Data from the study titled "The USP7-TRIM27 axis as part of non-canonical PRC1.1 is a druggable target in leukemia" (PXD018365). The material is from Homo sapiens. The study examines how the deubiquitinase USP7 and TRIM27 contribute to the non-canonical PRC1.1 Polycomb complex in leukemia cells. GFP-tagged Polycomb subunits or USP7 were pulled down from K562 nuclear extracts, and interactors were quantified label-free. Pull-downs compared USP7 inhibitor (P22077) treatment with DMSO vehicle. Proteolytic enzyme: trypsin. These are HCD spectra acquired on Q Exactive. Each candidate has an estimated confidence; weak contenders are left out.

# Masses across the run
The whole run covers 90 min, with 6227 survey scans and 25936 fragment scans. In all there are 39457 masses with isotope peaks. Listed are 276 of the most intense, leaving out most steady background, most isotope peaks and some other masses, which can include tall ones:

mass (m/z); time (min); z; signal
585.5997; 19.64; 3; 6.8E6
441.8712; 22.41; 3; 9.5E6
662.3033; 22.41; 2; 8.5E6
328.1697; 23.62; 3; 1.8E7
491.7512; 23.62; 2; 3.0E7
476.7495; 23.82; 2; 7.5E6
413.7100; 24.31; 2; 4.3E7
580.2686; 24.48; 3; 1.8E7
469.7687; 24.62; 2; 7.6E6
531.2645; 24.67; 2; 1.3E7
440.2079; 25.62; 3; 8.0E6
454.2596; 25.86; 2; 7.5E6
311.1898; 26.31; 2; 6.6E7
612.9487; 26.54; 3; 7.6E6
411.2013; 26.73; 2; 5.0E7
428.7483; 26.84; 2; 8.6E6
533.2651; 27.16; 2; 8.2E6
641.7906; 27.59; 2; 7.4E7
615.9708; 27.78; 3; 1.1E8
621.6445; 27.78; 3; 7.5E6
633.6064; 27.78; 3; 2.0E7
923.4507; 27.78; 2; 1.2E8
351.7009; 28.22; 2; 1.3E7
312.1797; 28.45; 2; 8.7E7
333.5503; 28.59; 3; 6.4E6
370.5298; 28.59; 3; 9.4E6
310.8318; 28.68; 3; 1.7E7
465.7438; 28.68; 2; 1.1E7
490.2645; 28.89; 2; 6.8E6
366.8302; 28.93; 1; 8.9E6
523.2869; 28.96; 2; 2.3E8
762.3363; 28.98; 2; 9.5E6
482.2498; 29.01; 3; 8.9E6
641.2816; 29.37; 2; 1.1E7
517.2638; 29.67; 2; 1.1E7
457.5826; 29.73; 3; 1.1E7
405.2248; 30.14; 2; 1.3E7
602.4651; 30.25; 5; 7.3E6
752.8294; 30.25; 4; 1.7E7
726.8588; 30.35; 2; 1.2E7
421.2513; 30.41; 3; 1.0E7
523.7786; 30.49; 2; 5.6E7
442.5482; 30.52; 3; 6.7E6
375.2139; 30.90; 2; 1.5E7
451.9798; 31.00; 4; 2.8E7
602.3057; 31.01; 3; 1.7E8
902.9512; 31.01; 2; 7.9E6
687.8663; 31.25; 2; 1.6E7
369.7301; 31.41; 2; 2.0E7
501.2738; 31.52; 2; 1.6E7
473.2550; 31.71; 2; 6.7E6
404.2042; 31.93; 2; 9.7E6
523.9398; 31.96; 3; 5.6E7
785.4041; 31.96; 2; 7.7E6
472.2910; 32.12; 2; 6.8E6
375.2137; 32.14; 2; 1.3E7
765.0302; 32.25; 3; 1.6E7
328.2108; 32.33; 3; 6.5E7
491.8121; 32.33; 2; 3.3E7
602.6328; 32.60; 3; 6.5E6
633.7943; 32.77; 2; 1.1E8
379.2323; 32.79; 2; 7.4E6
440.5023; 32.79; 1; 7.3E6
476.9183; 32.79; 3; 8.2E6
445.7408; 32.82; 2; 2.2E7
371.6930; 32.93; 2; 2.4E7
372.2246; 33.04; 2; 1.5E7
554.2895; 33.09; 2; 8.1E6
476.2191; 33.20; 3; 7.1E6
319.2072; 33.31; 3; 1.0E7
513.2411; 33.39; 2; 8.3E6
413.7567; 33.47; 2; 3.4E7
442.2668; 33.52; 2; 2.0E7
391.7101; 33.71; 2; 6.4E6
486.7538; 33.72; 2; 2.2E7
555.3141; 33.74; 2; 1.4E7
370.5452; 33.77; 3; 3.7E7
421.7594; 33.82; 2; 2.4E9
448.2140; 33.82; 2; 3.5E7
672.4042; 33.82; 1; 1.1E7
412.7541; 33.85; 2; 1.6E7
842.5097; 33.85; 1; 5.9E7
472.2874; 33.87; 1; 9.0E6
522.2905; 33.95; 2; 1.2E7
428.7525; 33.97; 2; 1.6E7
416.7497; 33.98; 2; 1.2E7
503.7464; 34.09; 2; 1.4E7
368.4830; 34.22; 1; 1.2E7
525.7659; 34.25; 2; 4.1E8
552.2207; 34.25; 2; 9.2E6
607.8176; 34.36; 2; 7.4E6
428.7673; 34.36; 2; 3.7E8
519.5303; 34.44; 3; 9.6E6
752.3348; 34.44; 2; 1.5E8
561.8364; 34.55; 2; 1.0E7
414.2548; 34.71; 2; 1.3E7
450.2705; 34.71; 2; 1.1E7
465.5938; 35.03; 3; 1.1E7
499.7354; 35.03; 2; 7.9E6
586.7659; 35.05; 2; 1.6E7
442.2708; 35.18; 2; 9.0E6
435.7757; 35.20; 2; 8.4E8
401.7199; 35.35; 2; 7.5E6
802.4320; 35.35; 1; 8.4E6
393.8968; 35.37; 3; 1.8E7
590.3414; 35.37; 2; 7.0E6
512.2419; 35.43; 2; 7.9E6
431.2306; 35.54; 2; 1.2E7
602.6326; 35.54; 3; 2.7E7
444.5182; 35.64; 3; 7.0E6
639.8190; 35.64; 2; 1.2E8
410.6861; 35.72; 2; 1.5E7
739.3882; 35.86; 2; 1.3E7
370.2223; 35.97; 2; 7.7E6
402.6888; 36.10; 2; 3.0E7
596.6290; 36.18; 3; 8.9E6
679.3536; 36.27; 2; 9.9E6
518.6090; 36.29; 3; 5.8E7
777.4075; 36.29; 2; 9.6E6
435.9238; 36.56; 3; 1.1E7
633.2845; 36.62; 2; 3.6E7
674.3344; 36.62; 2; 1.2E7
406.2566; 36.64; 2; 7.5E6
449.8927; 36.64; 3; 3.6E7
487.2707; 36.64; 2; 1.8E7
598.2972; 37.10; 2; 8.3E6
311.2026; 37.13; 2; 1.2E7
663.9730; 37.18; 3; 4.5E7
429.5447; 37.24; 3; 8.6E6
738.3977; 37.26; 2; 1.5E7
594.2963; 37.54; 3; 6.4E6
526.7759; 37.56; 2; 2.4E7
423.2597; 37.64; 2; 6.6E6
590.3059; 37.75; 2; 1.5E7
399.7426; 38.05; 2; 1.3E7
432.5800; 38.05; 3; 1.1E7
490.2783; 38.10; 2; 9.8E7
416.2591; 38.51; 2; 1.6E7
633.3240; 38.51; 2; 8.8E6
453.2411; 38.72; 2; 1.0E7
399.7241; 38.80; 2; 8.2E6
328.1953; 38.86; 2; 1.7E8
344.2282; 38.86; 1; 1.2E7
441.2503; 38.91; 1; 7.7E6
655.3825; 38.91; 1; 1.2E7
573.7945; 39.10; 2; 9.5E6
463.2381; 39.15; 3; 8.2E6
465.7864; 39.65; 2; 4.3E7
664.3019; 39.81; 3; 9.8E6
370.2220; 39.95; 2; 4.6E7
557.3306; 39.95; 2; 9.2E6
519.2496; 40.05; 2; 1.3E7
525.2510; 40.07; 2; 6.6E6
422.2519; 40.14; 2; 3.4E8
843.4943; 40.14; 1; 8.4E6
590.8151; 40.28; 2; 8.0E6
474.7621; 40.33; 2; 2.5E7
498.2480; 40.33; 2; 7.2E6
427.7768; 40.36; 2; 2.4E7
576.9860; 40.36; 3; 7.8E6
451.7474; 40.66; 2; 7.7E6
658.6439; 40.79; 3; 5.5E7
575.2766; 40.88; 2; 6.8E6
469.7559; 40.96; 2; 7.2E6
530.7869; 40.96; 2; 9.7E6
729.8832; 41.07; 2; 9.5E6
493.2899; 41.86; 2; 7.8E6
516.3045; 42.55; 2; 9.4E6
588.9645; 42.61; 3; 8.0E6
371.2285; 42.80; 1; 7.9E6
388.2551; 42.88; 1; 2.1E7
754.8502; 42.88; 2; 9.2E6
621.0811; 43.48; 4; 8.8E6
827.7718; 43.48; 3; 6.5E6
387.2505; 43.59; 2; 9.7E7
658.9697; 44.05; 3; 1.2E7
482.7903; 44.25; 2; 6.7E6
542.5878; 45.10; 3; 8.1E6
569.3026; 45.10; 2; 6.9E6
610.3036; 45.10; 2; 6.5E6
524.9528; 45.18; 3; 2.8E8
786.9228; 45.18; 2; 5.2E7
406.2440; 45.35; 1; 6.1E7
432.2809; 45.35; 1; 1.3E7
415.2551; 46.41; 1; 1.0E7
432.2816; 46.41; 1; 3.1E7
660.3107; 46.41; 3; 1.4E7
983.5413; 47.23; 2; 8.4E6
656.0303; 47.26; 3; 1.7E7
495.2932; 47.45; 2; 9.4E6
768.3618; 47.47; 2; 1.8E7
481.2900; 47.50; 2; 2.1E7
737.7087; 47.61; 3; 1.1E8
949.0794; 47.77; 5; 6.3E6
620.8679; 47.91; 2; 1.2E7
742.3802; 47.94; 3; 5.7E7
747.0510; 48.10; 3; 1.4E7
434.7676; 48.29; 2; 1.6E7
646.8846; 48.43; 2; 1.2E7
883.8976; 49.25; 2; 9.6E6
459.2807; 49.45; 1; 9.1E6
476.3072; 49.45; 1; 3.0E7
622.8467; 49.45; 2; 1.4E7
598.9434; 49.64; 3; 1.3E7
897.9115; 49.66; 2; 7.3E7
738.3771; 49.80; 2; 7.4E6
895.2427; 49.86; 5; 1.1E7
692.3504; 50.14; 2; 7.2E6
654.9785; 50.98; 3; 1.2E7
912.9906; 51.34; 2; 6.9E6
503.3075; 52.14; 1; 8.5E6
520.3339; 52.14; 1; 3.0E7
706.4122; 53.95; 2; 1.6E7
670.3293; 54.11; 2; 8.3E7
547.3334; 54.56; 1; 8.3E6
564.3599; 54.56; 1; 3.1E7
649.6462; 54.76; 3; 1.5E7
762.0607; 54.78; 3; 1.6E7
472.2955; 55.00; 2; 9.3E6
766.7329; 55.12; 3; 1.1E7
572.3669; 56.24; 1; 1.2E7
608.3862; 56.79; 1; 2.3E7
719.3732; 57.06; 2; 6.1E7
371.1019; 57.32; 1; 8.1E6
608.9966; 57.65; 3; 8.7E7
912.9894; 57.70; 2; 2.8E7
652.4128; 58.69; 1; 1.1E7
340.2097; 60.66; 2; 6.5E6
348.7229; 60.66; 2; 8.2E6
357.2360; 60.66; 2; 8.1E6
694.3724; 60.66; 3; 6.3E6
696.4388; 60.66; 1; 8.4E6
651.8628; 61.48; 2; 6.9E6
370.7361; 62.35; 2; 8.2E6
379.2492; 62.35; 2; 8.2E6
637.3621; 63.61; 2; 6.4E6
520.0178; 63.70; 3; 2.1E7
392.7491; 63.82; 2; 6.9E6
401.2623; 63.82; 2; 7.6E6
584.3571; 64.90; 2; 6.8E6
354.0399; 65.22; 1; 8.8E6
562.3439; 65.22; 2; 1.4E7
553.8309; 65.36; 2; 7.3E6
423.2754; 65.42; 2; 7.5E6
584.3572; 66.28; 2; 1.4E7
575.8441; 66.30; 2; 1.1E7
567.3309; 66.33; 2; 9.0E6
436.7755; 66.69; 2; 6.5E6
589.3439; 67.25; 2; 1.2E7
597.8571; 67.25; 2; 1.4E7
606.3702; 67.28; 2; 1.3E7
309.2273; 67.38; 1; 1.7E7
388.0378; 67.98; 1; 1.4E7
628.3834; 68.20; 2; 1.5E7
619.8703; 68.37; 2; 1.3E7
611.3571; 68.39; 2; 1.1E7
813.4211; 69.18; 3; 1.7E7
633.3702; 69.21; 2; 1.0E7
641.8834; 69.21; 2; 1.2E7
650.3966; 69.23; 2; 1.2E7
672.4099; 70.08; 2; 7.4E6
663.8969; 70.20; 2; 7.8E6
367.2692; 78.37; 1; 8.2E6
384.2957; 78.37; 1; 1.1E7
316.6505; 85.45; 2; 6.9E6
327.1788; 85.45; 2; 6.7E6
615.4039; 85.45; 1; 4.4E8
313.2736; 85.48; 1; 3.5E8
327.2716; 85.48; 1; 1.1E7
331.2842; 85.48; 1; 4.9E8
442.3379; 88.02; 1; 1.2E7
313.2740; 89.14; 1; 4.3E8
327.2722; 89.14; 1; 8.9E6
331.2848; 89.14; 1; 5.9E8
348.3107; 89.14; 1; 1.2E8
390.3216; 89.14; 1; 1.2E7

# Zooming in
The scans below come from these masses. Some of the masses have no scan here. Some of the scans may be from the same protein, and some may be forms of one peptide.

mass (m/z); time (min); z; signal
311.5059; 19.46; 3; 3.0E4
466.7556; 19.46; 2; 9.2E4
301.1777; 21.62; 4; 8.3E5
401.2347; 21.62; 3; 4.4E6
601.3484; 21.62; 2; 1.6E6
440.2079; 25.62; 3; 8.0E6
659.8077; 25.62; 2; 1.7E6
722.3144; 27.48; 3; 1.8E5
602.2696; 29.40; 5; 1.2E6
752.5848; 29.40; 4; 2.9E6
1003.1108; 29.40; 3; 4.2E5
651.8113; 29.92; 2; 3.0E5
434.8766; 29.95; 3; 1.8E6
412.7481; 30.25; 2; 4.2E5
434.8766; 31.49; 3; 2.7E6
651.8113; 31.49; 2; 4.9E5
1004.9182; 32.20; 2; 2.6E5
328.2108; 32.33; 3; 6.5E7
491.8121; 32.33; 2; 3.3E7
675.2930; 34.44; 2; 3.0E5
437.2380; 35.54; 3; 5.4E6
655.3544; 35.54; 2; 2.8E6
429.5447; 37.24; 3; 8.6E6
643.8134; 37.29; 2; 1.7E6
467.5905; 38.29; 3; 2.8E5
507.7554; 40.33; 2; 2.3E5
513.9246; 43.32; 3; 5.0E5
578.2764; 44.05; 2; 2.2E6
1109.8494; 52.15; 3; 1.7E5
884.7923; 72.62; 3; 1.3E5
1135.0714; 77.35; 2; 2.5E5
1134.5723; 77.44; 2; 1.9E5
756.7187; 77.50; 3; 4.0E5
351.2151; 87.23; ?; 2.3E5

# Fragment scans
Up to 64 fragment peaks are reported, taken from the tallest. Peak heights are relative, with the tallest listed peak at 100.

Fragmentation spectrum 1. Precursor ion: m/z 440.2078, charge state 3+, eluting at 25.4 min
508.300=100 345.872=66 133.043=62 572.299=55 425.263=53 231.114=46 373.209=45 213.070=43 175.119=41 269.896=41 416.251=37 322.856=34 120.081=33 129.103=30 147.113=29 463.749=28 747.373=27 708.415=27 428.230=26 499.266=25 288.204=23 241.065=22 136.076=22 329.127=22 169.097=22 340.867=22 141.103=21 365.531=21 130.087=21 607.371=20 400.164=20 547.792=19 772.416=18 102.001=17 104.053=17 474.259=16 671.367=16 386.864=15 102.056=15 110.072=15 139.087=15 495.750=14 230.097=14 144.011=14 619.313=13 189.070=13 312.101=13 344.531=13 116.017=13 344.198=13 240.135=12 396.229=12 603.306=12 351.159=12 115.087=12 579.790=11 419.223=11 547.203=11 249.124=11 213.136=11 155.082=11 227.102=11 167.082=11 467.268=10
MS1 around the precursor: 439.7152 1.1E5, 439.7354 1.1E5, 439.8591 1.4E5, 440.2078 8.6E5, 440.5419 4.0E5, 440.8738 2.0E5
Peak annotations:
175.119	y1
288.204	y2
425.263	y3
213.136	y3++
572.299	y4
671.367	y5
772.416	y6
495.750	y8++
579.790	y10++
386.864	y10+++
329.127	b3
400.164	b4
547.203	b5
508.300	y4-CH4SO
607.371	y5-CH4SO
708.415	y6-CH4SO
463.749	y8-CH4SO++
547.792	y10-CH4SO++
133.043	a1
230.097	a2
240.135	int(PAA)
104.053	Imm-M
110.072	Imm-H
Ranking:
  C(cam)PAAM(ox)TVM(ox)HLR (0.99)

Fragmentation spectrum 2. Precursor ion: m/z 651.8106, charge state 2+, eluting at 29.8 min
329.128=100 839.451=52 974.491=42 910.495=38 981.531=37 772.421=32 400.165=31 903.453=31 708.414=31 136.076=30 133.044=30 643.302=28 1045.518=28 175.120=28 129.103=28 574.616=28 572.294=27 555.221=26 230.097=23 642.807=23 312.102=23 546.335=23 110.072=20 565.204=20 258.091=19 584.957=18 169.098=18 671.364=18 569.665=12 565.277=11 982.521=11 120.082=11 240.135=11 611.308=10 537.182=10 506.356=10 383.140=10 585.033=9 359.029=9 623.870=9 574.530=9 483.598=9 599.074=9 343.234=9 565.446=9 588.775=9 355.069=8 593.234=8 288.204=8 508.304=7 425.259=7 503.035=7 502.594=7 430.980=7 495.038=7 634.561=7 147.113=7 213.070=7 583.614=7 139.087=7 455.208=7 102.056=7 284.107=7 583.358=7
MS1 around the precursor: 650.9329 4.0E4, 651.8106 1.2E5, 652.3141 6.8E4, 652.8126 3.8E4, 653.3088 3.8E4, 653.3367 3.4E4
Relative to scan 1, the neutral mass is about 15.99 Da lighter. Recurring here: that scan's b3, b4, y1, y2, y3, y4, y5 and y6.
Peak annotations:
175.120	y1
288.204	y2
425.259	y3
572.294	y4
671.364	y5
772.421	y6
903.453	y7
974.491	y8
1045.518	y9
258.091	b2
329.128	b3
400.165	b4
708.414	y6-CH4SO
839.451	y7-CH4SO
910.495	y8-CH4SO
981.531	y9-CH4SO
133.044	a1
230.097	a2
642.807	p-H2O++
643.302	p-NH3++
169.098	int(PA)
240.135	int(PAA)
110.072	Imm-H
Ranking:
  C(cam)PAAMTVM(ox)HLR (0.99)

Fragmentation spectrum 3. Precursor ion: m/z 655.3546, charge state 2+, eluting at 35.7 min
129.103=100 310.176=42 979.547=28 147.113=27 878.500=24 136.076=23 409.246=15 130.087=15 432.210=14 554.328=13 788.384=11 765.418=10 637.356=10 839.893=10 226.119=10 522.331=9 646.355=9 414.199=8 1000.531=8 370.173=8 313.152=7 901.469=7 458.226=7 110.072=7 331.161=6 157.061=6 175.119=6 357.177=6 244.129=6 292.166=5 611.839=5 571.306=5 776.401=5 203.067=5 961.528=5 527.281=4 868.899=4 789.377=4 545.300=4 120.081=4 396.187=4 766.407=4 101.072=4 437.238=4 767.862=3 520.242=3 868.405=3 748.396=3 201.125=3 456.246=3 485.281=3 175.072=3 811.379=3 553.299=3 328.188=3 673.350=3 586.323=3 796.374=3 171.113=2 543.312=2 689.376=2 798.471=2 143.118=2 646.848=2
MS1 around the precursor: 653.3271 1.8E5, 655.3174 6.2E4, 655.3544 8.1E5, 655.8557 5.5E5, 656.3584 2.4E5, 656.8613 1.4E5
Peak annotations:
147.113	y1
310.176	y2
409.246	y3
522.331	y4
637.356	y5
765.418	y6
878.500	y7
979.547	y8
554.328	y9++
611.839	y10++
203.067	b2
331.161	b3
432.210	b4
545.300	b5
673.350	b6
788.384	b7
901.469	b8
1000.531	b9
129.103	y1-H2O
130.087	y1-NH3
292.166	y2-H2O
748.396	y6-NH3
961.528	y8-H2O
313.152	b3-H2O
414.199	b4-H2O
527.281	b5-H2O
175.072	a2
646.355	p-H2O++
646.848	p-NH3++
244.129	int(DK)
328.188	int(DIV)
357.177	int(LQD)
456.246	int(QDIV)
458.226	int(TLQD)
101.072	Imm-Q
136.076	Imm-Y
Ranking:
  SDKTLQDIVYK (0.99)

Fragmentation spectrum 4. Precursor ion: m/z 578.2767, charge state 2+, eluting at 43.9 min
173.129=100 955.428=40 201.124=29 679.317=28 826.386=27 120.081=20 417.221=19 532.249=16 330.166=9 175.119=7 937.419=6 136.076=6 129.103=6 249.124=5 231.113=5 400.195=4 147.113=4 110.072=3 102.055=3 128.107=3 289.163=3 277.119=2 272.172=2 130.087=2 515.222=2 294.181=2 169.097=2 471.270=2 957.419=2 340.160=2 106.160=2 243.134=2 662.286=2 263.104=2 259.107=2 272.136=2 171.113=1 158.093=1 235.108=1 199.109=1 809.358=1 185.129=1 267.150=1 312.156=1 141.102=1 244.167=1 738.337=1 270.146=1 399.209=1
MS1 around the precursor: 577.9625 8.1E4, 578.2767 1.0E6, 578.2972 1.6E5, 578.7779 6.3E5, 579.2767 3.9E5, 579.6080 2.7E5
Peak annotations:
175.119	y1
289.163	y2
417.221	y3
532.249	y4
679.317	y5
340.160	y5++
826.386	y6
955.428	y7
201.124	b2
330.166	b3
158.093	y1-NH3
272.136	y2-NH3
399.209	y3-H2O
400.195	y3-NH3
515.222	y4-NH3
662.286	y5-NH3
809.358	y6-NH3
937.419	y7-H2O
312.156	b3-H2O
173.129	a2
235.108	int(FD-CO)
243.134	int(IE)
249.124	int(EF-CO)
259.107	int(EF-H2O)
263.104	int(FD)
277.119	int(EF)
102.055	Imm-E
120.081	Imm-F
Ranking:
  SIEFFDQNR (0.99)

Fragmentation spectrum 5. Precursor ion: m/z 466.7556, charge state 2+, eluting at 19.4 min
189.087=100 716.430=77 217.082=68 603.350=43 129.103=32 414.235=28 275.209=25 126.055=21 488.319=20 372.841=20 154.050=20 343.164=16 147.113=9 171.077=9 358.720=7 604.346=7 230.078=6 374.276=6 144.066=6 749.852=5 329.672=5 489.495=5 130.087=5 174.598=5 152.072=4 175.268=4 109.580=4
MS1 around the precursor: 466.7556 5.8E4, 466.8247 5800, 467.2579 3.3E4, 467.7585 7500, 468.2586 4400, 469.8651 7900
Peak annotations:
147.113	y1
275.209	y2
374.276	y3
488.319	y4
603.350	y5
716.430	y6
358.720	y6++
217.082	b2
129.103	y1-H2O
130.087	y1-NH3
414.235	y7-H2O++
189.087	a2
230.078	int(DN)
343.164	int(IDN)
Ranking:
  SEIDNVKK (0.99)

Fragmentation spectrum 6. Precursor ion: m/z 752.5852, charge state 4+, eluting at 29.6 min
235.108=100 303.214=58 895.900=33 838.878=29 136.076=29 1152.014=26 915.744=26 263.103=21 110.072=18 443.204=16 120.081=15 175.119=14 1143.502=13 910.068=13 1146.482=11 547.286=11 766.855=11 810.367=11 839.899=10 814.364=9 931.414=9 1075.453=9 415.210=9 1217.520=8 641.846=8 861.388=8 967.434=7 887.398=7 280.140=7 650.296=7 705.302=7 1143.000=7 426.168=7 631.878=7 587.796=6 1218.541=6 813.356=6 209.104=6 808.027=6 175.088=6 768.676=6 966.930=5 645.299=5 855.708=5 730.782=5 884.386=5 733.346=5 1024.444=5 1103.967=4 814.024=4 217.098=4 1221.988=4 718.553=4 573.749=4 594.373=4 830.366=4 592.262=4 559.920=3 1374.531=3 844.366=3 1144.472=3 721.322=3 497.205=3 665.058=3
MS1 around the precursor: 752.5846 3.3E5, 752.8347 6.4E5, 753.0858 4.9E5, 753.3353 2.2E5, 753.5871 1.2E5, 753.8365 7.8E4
Peak annotations:
175.119	y1
303.214	y2
547.286	y4
733.346	y6
587.796	y10++
645.299	y11++
766.855	y13++
810.367	y14++
838.878	y15++
895.900	y16++
931.414	y17++
966.930	y18++
1024.444	y19++
1152.014	y22++
814.024	y23+++
861.388	y25+++
915.744	y26+++
263.103	b2
426.168	b3
497.205	b4
705.302	b6
1075.453	b10
1146.482	b11
573.749	b11++
1217.520	b12
830.366	y15-NH3++
887.398	y16-NH3++
1143.000	y22-H2O++
1143.502	y22-NH3++
235.108	a2
209.104	int(AH)
280.140	int(AAH)
443.204	int(YAAH)
110.072	Imm-H
120.081	Imm-F
136.076	Imm-Y
814.364	y23+++ M+1
967.434	y18++ M+1
Ranking:
  DFYAAHPSADAANGSNEDRGEVADEDKR (0.99)

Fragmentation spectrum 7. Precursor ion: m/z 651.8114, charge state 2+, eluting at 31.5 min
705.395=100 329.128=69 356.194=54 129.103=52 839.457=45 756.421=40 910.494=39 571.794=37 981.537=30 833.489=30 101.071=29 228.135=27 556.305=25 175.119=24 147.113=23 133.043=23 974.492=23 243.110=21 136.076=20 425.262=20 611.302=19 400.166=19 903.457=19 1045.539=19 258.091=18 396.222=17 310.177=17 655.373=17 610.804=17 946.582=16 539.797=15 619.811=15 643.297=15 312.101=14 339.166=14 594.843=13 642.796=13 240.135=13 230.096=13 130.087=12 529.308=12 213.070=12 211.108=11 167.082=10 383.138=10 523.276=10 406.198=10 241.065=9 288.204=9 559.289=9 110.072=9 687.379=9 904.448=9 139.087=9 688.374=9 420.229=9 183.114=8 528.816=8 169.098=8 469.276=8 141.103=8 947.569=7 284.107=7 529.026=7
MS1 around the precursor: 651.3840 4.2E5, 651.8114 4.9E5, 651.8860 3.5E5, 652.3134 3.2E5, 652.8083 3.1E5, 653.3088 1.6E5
The same precursor as scan 2, but 2 min later. A modification may sit on another residue here, which would move the fragments between the two sites. Shared peaks include scan 2's b3, b4, y1, y2, y3, y7, y8 and y9.
Peak annotations:
175.119	y1
288.204	y2
425.262	y3
556.305	y4
655.373	y5
756.421	y6
903.457	y7
974.492	y8
1045.539	y9
571.794	y10++
258.091	b2
329.128	b3
400.166	b4
839.457	y7-CH4SO
910.494	y8-CH4SO
981.537	y9-CH4SO
539.797	y10-CH4SO++
133.043	a1
230.096	a2
619.811	p-CH4SO++
643.297	p-NH3++
240.135	int(PAA)
110.072	Imm-H
Ranking:
  C(cam)PAAM(ox)TVMHLR (0.99)

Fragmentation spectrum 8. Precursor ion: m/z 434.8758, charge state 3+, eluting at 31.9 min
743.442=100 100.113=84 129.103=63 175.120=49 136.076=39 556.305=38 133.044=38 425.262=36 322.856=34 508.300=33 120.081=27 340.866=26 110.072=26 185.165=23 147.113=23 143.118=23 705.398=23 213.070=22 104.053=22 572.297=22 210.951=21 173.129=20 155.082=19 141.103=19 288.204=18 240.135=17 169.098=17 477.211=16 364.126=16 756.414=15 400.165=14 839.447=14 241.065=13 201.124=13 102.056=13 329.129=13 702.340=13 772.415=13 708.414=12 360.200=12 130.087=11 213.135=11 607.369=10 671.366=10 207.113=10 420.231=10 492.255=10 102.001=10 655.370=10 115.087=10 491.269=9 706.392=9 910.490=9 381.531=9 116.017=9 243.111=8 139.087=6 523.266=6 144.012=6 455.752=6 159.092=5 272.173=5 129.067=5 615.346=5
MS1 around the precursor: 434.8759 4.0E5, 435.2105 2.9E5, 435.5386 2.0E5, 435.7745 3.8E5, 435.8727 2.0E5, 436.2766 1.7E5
Same neutral mass as scan 2, in a different charge state, but 2 min later. A modification may sit on another residue here, which would move the fragments between the two sites. Shared peaks include that scan's b3, b4, y1, y2 and y3.
Peak annotations:
175.120	y1
288.204	y2
425.262	y3
213.135	y3++
556.305	y4
655.370	y5
756.414	y6
523.266	y9++
381.531	y10+++
329.129	b3
400.165	b4
910.490	y8-CH4SO
491.269	y9-CH4SO++
133.044	a1
240.135	int(PAA)
104.053	Imm-M
110.072	Imm-H
Ranking:
  C(cam)PAAM(ox)TVMHLR (0.60)
  C(cam)PAAMTVM(ox)HLR (0.40)
The doubt is over which residue is modified.

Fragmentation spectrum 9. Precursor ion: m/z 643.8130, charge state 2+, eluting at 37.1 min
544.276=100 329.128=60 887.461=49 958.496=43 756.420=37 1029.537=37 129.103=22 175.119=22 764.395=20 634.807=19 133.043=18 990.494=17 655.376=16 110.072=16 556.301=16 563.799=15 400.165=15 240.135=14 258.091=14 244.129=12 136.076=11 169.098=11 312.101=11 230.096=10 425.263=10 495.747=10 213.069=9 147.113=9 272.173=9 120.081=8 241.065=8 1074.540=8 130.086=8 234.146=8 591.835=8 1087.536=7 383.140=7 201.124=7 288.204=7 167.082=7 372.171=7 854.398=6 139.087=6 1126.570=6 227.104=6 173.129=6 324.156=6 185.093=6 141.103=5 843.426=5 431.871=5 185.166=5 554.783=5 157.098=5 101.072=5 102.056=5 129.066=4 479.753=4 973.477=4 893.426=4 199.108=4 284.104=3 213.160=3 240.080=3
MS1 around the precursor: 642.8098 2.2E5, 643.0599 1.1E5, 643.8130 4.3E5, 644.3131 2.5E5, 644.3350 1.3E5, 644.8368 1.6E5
Against scan 2, this peptide measures about 16.00 Da lighter. The peaks in common include that scan's b2, b3, b4, y1, y2 and y3. Moved by the same mass: that scan's y4 to 556.301, y5 to 655.376, y6 to 756.420, y7 to 887.461, y8 to 958.496.
Peak annotations:
175.119	y1
288.204	y2
425.263	y3
556.301	y4
655.376	y5
756.420	y6
887.461	y7
958.496	y8
479.753	y8++
1029.537	y9
563.799	y10++
258.091	b2
329.128	b3
400.165	b4
240.080	b2-H2O
133.043	a1
230.096	a2
372.171	a4
634.807	p-H2O++
141.103	int(PA-CO)
169.098	int(PA)
173.129	int(TV-CO)
201.124	int(TV)
240.135	int(PAA)
110.072	Imm-H
Ranking:
  C(cam)PAAMTVMHLR (0.99)

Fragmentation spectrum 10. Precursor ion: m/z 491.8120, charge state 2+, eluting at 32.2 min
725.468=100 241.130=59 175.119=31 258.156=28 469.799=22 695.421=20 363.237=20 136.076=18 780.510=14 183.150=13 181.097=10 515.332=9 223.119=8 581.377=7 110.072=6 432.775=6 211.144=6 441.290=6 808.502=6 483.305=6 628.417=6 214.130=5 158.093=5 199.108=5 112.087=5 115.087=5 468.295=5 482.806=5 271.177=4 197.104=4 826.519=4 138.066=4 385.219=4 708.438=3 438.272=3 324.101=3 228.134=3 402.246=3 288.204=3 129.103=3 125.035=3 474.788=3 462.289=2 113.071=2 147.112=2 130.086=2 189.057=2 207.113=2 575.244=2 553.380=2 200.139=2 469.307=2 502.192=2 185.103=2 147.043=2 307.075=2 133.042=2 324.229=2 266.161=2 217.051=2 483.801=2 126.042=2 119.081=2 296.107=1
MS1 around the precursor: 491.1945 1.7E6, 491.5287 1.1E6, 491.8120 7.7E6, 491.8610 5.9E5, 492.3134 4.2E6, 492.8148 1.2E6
Peak annotations:
175.119	y1
288.204	y2
402.246	y3
515.332	y4
628.417	y5
725.468	y6
363.237	y6++
441.290	y7++
258.156	b2
468.295	b4
581.377	b5
695.421	b6
808.502	b7
158.093	y1-NH3
271.177	y2-NH3
385.219	y3-NH3
708.438	y6-NH3
432.775	y7-NH3++
241.130	b2-NH3
553.380	a5
780.510	a7
482.806	p-H2O++
183.150	int(PL-CO)
200.139	int(LN-CO)
211.144	int(PL)
228.134	int(LN)
324.229	int(PLL)
438.272	int(PLLN)
112.087	Imm-R-NH3
483.305	p-H2O++ M+1
Ranking:
  TRPLLNIR (0.99)

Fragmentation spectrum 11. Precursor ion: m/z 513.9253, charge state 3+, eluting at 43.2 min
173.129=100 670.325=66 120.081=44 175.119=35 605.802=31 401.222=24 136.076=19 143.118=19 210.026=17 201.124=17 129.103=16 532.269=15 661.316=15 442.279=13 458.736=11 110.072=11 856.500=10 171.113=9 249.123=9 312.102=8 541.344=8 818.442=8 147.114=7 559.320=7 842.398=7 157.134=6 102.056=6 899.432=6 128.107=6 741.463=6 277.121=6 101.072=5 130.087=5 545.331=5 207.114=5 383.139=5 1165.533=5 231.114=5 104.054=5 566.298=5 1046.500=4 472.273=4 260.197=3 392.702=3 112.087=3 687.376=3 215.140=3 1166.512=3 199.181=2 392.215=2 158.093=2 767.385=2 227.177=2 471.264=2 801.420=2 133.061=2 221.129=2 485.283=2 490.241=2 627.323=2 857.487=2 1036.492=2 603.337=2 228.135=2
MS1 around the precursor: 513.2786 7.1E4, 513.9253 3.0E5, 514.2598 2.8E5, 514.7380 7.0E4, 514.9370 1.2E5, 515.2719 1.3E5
Compared with scan 4, the neutral mass is about 384.22 Da heavier. Shared peaks include scan 4's b2 and y1. Shifted by that mass, divided by the ion's charge: that scan's y5++ to 532.269 (y8++ here).
Peak annotations:
175.119	y1
401.222	y6++
458.736	y7++
532.269	y8++
605.802	y9++
670.325	y10++
201.124	b2
158.093	y1-NH3
392.215	y6-H2O++
899.432	y7-NH3
1046.500	y8-NH3
661.316	y10-H2O++
173.129	a2
249.123	int(EF-CO)
277.121	int(EF)
101.072	Imm-Q
102.056	Imm-E
112.087	Imm-R-NH3
120.081	Imm-F
Ranking:
  SIEFFDQNRLDR (0.99)

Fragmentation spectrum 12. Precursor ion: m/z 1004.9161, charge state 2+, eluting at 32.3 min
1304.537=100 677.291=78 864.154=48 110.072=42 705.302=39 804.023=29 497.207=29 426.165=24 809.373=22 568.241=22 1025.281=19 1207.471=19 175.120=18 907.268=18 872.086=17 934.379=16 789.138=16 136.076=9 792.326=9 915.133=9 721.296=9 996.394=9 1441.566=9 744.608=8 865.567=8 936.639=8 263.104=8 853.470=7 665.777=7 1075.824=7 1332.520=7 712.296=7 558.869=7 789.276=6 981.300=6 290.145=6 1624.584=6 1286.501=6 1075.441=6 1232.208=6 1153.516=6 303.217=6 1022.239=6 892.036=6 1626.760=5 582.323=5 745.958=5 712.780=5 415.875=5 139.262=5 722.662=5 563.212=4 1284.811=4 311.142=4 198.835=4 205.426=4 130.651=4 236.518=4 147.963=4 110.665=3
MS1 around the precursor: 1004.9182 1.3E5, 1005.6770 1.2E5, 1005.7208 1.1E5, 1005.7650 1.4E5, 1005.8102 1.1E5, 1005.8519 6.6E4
Relative to scan 6, this peptide measures about 998.49 Da lighter. Recurring here: scan 6's b2, b3, b4, b6, b10 and y1.
Peak annotations:
175.120	y1
290.145	y2
677.291	y6
792.326	y7
934.379	y9
1207.471	y12
1304.537	y13
1441.566	y14
721.296	y14++
263.104	b2
426.165	b3
497.207	b4
568.241	b5
705.302	b6
1075.441	b10
1286.501	y13-H2O
712.296	y14-H2O++
712.780	y14-NH3++
996.394	p-NH3++
311.142	int(FY)
110.072	Imm-H
136.076	Imm-Y
Ranking:
  DFYAAHPSADAAN(deam)GSNEDR (0.98)

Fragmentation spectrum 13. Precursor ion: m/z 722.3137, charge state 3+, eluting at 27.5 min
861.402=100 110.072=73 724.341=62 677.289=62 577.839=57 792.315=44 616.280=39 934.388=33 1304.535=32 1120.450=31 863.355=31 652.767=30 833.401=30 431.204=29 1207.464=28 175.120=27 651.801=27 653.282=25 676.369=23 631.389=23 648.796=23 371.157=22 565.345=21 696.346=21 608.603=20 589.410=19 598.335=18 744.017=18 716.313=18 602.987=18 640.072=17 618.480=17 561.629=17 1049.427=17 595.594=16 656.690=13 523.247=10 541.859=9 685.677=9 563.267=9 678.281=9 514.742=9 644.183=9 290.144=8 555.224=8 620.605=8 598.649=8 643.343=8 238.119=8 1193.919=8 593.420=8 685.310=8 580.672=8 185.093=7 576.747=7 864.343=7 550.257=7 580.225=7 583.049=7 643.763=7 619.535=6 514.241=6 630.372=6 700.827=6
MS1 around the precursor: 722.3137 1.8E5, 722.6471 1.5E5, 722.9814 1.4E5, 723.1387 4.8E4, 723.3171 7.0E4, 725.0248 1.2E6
Against scan 12, this peptide measures about 156.10 Da heavier. Recurring here: that scan's y1, y2, y6, y7, y9, y12 and y13. Shifted by that mass: scan 12's b5 to 724.341 (b6 here), b6 to 861.402 (b7 here).
Peak annotations:
175.120	y1
290.144	y2
677.289	y6
792.315	y7
863.355	y8
934.388	y9
1049.427	y10
1120.450	y11
1207.464	y12
1304.535	y13
652.767	y13++
724.341	b6
861.402	b7
431.204	b7++
523.247	b9++
616.280	b11++
651.801	b12++
643.763	y13-H2O++
514.241	b9-H2O++
514.742	b9-NH3++
550.257	b10-NH3++
696.346	a6
833.401	a7
716.313	p-H2O+++
185.093	int(PS)
371.157	int(PSAD)
110.072	Imm-H
Ranking:
  RDFYAAHPSADAAN(deam)GSNEDR (0.98)

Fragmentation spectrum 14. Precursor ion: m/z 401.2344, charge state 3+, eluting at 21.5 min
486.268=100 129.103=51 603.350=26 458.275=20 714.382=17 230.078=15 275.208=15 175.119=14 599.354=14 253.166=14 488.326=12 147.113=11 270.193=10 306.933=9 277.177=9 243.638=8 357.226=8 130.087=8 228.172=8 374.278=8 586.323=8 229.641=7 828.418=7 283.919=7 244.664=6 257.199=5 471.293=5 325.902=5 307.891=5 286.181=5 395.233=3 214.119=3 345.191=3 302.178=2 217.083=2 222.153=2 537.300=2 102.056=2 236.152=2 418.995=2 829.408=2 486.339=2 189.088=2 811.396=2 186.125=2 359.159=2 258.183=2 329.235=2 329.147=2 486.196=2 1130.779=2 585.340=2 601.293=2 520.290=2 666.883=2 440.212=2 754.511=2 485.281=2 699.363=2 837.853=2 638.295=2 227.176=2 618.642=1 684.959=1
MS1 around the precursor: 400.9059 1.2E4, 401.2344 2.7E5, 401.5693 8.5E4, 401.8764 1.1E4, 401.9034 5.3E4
Compared with scan 5, the neutral mass is about 269.18 Da heavier. Recurring here: that scan's y1, y2, y3, y4 and y5. Moved by the same mass: scan 5's b2 to 486.268 (b4 here).
Peak annotations:
147.113	y1
275.208	y2
374.278	y3
488.326	y4
244.664	y4++
603.350	y5
302.178	y5++
270.193	b2
357.226	b3
486.268	b4
243.638	b4++
599.354	b5
714.382	b6
828.418	b7
129.103	y1-H2O
130.087	y1-NH3
257.199	y2-H2O
258.183	y2-NH3
471.293	y4-NH3
236.152	y4-NH3++
585.340	y5-H2O
586.323	y5-NH3
253.166	b2-NH3
811.396	b7-NH3
329.235	a3
458.275	a4
395.233	p-H2O+++
186.125	int(NV-CO)
189.088	int(SE-CO)
214.119	int(NV)
217.083	int(SE)
228.172	int(VK)
230.078	int(DN)
329.147	int(DNV)
102.056	Imm-E
Ranking:
  LRSEIDNVKK (0.99)

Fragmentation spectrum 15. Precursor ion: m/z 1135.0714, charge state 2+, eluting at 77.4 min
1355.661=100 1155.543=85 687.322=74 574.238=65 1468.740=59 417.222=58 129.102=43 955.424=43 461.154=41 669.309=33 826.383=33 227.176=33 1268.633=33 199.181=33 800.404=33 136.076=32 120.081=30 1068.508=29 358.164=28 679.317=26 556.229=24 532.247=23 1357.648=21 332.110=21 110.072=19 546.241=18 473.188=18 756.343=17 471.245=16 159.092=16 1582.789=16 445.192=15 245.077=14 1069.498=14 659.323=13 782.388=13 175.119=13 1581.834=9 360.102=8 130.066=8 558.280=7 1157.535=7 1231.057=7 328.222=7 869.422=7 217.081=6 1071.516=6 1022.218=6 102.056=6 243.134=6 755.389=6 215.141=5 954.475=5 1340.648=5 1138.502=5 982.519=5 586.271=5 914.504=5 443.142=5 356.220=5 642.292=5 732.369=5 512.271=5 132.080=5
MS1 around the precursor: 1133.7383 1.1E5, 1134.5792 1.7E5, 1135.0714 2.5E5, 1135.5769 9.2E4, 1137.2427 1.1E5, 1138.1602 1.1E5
Peak annotations:
175.119	y1
417.222	y3
532.247	y4
679.317	y5
826.383	y6
955.424	y7
1068.508	y8
1155.543	y9
1268.633	y10
1355.661	y11
1468.740	y12
1581.834	y13
227.176	b2
328.222	b3
558.280	b5
687.322	b6
800.404	b7
669.309	b6-H2O
782.388	b7-H2O
982.519	b9-H2O
199.181	a2
659.323	a6
215.141	int(IT)
217.081	int(TD)
243.134	int(EI)
245.077	int(DE)
332.110	int(TDD)
356.220	int(EII)
358.164	int(DEI)
360.102	int(DDE)
445.192	int(ITDD)
461.154	int(TDDE)
471.245	int(DEII)
473.188	int(DDEI)
102.056	Imm-E
120.081	Imm-F
Ranking:
  IITDDEIISLSIEFFDQNR at M+1 (0.99)

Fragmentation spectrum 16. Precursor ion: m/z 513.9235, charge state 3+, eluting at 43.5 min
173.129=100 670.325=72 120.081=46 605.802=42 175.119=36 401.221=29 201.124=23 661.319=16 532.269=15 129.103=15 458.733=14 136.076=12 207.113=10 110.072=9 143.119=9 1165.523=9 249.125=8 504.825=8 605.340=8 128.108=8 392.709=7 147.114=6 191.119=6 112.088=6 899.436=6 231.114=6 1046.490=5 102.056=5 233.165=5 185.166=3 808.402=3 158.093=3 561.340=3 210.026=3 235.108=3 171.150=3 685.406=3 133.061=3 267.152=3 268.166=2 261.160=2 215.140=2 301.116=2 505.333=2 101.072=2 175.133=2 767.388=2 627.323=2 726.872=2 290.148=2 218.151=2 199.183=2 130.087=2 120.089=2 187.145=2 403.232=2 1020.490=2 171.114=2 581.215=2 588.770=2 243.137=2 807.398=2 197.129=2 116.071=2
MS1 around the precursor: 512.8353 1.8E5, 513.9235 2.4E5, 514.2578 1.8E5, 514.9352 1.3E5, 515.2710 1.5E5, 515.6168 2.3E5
Same precursor as scan 11 and at about the same time. Recurring here: scan 11's b2, y1, y6++, y7++, y8++, y9++ and y10++.
Peak annotations:
175.119	y1
290.148	y2
403.232	y3
401.221	y6++
458.733	y7++
532.269	y8++
605.802	y9++
670.325	y10++
726.872	y11++
201.124	b2
158.093	y1-NH3
392.709	y6-NH3++
899.436	y7-NH3
661.319	y10-H2O++
173.129	a2
215.140	int(IE-CO)
243.137	int(IE)
101.072	Imm-Q
102.056	Imm-E
112.088	Imm-R-NH3
120.081	Imm-F
Ranking:
  SIEFFDQNRLDR (0.99)

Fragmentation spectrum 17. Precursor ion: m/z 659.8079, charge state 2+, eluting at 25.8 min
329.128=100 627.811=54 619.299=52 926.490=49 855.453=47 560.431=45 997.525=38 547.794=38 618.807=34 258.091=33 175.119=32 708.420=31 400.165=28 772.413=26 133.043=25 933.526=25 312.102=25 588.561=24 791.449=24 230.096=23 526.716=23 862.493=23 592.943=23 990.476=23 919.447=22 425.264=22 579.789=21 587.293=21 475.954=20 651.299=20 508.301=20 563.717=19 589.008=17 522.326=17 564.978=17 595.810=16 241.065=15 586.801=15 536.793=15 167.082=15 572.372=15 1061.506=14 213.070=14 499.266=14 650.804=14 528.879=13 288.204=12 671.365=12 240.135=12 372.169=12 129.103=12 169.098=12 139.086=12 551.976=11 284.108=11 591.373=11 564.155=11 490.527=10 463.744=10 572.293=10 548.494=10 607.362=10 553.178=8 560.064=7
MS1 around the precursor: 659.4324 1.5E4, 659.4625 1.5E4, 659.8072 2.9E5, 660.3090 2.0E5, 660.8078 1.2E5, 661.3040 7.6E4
Same neutral mass as scan 1, at another charge and at about the same time. Shared peaks include that scan's b4, y1, y2, y3, y4, y5, y6 and y10++.
Peak annotations:
175.119	y1
288.204	y2
425.264	y3
572.293	y4
671.365	y5
772.413	y6
919.447	y7
990.476	y8
1061.506	y9
579.789	y10++
258.091	b2
329.128	b3
400.165	b4
508.301	y4-CH4SO
607.362	y5-CH4SO
855.453	y7-CH4SO
926.490	y8-CH4SO
997.525	y9-CH4SO
547.794	y10-CH4SO++
133.043	a1
230.096	a2
372.169	a4
627.811	p-CH4SO++
650.804	p-H2O++
651.299	p-NH3++
240.135	int(PAA)
Ranking:
  C(cam)PAAM(ox)TVM(ox)HLR (0.99)

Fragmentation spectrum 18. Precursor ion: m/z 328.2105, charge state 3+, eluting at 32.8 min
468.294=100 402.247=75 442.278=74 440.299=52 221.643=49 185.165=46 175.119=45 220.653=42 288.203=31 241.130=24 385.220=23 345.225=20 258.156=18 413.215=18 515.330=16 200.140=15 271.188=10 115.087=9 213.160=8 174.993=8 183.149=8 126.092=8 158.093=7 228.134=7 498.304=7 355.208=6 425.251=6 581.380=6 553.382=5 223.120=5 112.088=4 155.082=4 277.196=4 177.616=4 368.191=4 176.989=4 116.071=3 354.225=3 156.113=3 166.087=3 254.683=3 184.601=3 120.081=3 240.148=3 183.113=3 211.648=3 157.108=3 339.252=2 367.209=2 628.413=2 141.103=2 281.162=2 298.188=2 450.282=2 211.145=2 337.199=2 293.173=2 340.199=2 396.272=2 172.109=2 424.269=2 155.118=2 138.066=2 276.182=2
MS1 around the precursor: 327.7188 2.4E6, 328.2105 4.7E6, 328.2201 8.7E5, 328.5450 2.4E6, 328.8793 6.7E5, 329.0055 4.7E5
The same neutral mass as scan 10, at another charge. Shared peaks include scan 10's b2, b4, b5, y1, y2, y3, y4 and y5.
Peak annotations:
175.119	y1
288.203	y2
402.247	y3
515.330	y4
628.413	y5
258.156	b2
355.208	b3
468.294	b4
581.380	b5
157.108	y1-H2O
158.093	y1-NH3
385.220	y3-NH3
498.304	y4-NH3
240.148	b2-H2O
241.130	b2-NH3
337.199	b3-H2O
450.282	b4-H2O
440.299	a4
553.382	a5
183.149	int(PL-CO)
200.140	int(LN-CO)
211.145	int(PL)
228.134	int(LN)
112.088	Imm-R-NH3
Ranking:
  TRPLLNIR (0.99)

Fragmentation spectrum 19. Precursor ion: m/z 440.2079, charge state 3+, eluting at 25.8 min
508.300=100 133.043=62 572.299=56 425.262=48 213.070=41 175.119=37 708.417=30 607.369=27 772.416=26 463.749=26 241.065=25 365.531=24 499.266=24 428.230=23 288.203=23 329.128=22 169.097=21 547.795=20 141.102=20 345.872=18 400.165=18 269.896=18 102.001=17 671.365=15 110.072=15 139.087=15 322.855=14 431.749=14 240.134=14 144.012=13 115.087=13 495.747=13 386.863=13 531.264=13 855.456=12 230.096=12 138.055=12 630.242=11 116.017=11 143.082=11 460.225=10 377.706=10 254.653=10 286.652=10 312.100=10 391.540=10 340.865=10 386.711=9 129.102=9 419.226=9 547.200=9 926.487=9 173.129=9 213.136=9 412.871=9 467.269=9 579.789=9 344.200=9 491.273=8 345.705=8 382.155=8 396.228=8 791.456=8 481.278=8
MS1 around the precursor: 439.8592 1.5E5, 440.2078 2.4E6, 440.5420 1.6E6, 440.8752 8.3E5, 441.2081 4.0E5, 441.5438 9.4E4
The same precursor as scan 1 and at about the same time. Recurring here: scan 1's y3, y3++, y4, y5, y6, y8++, y10++ and y10+++.
Peak annotations:
175.119	y1
288.203	y2
425.262	y3
213.136	y3++
572.299	y4
286.652	y4++
671.365	y5
772.416	y6
386.711	y6++
460.225	y7++
495.747	y8++
531.264	y9++
579.789	y10++
386.863	y10+++
329.128	b3
400.165	b4
547.200	b5
508.300	y4-CH4SO
254.653	y4-CH4SO++
607.369	y5-CH4SO
708.417	y6-CH4SO
377.706	y6-H2O++
855.456	y7-CH4SO
428.230	y7-CH4SO++
926.487	y8-CH4SO
463.749	y8-CH4SO++
499.266	y9-CH4SO++
547.795	y10-CH4SO++
382.155	b4-H2O
630.242	b6-H2O
133.043	a1
230.096	a2
240.134	int(PAA)
110.072	Imm-H
Ranking:
  C(cam)PAAM(ox)TVM(ox)HLR (0.99)

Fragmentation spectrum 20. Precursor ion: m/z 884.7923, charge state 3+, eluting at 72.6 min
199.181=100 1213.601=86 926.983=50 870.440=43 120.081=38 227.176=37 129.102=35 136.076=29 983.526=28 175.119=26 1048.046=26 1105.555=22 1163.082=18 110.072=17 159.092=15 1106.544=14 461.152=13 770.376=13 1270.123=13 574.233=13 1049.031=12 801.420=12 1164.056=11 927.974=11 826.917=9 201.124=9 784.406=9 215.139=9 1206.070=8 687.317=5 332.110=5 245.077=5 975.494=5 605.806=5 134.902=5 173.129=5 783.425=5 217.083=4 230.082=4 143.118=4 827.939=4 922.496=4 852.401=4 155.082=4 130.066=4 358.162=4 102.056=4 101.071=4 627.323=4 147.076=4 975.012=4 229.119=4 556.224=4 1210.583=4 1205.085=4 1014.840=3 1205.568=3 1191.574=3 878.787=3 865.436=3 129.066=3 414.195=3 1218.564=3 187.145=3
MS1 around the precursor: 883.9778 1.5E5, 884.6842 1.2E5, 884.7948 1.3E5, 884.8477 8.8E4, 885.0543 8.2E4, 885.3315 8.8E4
Peak annotations:
175.119	y1
801.420	y6
1210.583	y9
605.806	y9++
770.376	y12++
826.917	y13++
870.440	y14++
926.983	y15++
983.526	y16++
1048.046	y17++
1105.555	y18++
1163.082	y19++
1213.601	y20++
1270.123	y21++
227.176	b2
687.317	b6
783.425	y6-H2O
784.406	y6-NH3
975.012	y16-NH3++
1205.085	y20-NH3++
199.181	a2
878.787	p-H2O+++
173.129	int(IS-CO)
187.145	int(IT-CO)
201.124	int(IS)
215.139	int(IT)
217.083	int(TD)
229.119	int(LD)
245.077	int(DE)
332.110	int(TDD)
358.162	int(DEI)
461.152	int(TDDE)
101.071	Imm-Q
102.056	Imm-E
120.081	Imm-F
Ranking:
  IITDDEIISLSIEFFDQNRLDR (0.99)

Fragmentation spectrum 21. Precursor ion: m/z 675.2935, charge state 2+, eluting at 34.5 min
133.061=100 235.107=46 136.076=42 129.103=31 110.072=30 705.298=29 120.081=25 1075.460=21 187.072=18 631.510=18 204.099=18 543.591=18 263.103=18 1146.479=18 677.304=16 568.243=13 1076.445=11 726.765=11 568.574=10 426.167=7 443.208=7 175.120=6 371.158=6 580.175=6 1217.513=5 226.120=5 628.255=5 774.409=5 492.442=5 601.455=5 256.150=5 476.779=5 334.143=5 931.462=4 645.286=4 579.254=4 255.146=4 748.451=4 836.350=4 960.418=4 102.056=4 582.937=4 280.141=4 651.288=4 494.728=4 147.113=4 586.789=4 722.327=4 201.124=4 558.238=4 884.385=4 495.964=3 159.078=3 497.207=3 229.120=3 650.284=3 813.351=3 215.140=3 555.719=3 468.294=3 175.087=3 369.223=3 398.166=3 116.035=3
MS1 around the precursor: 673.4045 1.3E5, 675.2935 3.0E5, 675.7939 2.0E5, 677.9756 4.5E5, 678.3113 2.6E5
Relative to scan 6, the neutral mass is about 1657.74 Da lighter. Shared peaks include scan 6's b2, b3, b4, b6, b10, b11 and b12.
Peak annotations:
133.061	y1
204.099	y2
645.286	y7
263.103	b2
426.167	b3
497.207	b4
568.243	b5
705.298	b6
960.418	b9
1075.460	b10
1146.479	b11
1217.513	b12
116.035	y1-NH3
187.072	y2-NH3
628.255	y7-NH3
836.350	y9-NH3
235.107	a2
398.166	a3
677.304	a6
159.078	int(SA)
280.141	int(AAH)
371.158	int(PSAD)
443.208	int(YAAH)
110.072	Imm-H
120.081	Imm-F
136.076	Imm-Y
Ranking:
  DFYAAHPSADAAN (0.99)

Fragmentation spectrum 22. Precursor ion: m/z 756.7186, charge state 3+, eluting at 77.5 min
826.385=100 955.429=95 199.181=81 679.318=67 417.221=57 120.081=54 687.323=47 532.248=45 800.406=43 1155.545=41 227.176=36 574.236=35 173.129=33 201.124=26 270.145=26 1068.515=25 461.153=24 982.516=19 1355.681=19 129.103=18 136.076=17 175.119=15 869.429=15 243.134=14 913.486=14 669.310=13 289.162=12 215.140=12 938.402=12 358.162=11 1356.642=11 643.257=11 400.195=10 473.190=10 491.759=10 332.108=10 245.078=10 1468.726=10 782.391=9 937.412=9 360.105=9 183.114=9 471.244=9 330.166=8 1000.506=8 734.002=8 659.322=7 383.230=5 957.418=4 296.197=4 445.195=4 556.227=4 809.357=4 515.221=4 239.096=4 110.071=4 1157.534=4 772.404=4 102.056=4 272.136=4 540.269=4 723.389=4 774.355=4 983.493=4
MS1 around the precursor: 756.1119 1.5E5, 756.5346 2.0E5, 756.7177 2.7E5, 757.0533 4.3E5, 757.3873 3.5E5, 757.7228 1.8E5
Compared with scan 20, the neutral mass is about 384.22 Da lighter. Shared peaks include that scan's b2, b6 and y1.
Peak annotations:
175.119	y1
289.162	y2
417.221	y3
532.248	y4
679.318	y5
826.385	y6
955.429	y7
1068.515	y8
1155.545	y9
227.176	b2
687.323	b6
800.406	b7
913.486	b8
272.136	y2-NH3
400.195	y3-NH3
515.221	y4-NH3
809.357	y6-NH3
937.412	y7-H2O
938.402	y7-NH3
540.269	b5-H2O
669.310	b6-H2O
782.391	b7-H2O
982.516	b9-H2O
199.181	a2
659.322	a6
173.129	int(IS-CO)
183.114	int(IS-H2O)
201.124	int(IS)
215.140	int(IT)
243.134	int(EI)
245.078	int(DE)
330.166	int(ITD)
332.108	int(TDD)
358.162	int(DEI)
360.105	int(DDE)
445.195	int(ITDD)
461.153	int(TDDE)
471.244	int(DEII)
473.190	int(DDEI)
102.056	Imm-E
120.081	Imm-F
Ranking:
  IITDDEIISLSIEFFDQNR (0.99)

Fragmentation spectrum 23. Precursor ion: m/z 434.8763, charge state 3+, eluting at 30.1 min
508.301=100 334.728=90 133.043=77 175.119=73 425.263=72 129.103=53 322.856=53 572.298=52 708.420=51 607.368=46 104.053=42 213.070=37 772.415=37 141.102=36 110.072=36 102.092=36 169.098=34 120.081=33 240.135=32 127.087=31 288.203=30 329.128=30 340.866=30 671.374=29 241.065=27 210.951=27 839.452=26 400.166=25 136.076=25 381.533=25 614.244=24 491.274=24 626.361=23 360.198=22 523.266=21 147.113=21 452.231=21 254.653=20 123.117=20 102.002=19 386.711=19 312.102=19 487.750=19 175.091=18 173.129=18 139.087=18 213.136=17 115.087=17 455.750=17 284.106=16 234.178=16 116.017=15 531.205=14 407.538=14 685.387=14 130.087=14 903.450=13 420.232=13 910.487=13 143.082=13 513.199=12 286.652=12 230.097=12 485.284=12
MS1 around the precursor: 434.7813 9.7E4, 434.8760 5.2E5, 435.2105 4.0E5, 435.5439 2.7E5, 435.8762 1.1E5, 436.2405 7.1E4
Same neutral mass as scan 2, in a different charge state and at about the same time. Recurring here: scan 2's b3, b4, y1, y2, y3, y4, y6 and y7.
Peak annotations:
175.119	y1
288.203	y2
425.263	y3
213.136	y3++
572.298	y4
286.652	y4++
772.415	y6
386.711	y6++
903.450	y7
452.231	y7++
487.750	y8++
523.266	y9++
381.533	y10+++
329.128	b3
400.166	b4
531.205	b5
508.301	y4-CH4SO
254.653	y4-CH4SO++
607.368	y5-CH4SO
708.420	y6-CH4SO
839.452	y7-CH4SO
420.232	y7-CH4SO++
455.750	y8-CH4SO++
513.199	b5-H2O
614.244	b6-H2O
133.043	a1
230.097	a2
240.135	int(PAA)
104.053	Imm-M
110.072	Imm-H
Ranking:
  C(cam)PAAMTVM(ox)HLR (0.99)

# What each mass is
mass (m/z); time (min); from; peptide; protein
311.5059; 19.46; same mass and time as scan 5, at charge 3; SEIDNVKK; KRT1 (or a close relative), a contaminant
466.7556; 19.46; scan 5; SEIDNVKK; KRT1 (or a close relative), a contaminant
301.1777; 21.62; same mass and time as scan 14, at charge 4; LRSEIDNVKK; KRT1 (or a close relative), a contaminant
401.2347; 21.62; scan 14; LRSEIDNVKK; KRT1 (or a close relative), a contaminant
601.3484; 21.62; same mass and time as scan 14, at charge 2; LRSEIDNVKK; KRT1 (or a close relative), a contaminant
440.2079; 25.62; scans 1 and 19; C(cam)PAAM(ox)TVM(ox)HLR; BMI1
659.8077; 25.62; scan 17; C(cam)PAAM(ox)TVM(ox)HLR; BMI1
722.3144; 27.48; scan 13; RDFYAAHPSADAAN(deam)GSNEDR; BMI1
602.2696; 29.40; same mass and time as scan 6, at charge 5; DFYAAHPSADAANGSNEDRGEVADEDKR; BMI1
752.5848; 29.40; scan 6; DFYAAHPSADAANGSNEDRGEVADEDKR; BMI1
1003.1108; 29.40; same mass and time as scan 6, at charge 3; DFYAAHPSADAANGSNEDRGEVADEDKR; BMI1
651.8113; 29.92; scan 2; C(cam)PAAMTVM(ox)HLR; BMI1
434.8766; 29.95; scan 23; C(cam)PAAMTVM(ox)HLR; BMI1
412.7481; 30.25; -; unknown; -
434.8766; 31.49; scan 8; C(cam)PAAM(ox)TVMHLR (site uncertain); BMI1
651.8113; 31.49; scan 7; C(cam)PAAM(ox)TVMHLR; BMI1
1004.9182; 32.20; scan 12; DFYAAHPSADAAN(deam)GSNEDR; BMI1
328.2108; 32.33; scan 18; TRPLLNIR; BMI1
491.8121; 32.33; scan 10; TRPLLNIR; BMI1
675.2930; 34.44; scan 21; DFYAAHPSADAAN; BMI1
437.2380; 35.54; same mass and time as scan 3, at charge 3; SDKTLQDIVYK; BMI1 (or a close relative)
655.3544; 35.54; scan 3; SDKTLQDIVYK; BMI1 (or a close relative)
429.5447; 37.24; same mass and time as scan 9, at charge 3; C(cam)PAAMTVMHLR; BMI1
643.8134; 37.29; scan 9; C(cam)PAAMTVMHLR; BMI1
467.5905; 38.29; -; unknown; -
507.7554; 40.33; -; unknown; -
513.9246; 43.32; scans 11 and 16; SIEFFDQNRLDR; BMI1
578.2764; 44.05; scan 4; SIEFFDQNR; BMI1
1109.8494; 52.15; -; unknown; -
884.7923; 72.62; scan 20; IITDDEIISLSIEFFDQNRLDR; BMI1
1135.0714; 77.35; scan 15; IITDDEIISLSIEFFDQNR at M+1; BMI1
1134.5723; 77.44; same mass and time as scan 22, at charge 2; IITDDEIISLSIEFFDQNR; BMI1
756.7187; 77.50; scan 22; IITDDEIISLSIEFFDQNR; BMI1
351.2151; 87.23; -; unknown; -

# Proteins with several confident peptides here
- Scans 1, 2, 3, 4, 6, 7, 8, 9, 10, 11, 12, 13, 15, 16, 17, 18, 19, 20, 21, 22 and 23: 11 peptides of Polycomb complex protein BMI-1 (BMI1, P35226). These scans cover residues 63-81, 95-145 and 166-176 of its 326 residues. 1 of the peptides could also come from a close relative.
- Scans 5 and 14: 2 peptides of Keratin, type II cytoskeletal 1 (KRT1, P04264), a common contaminant. These scans cover residues 408-417 of its 644 residues.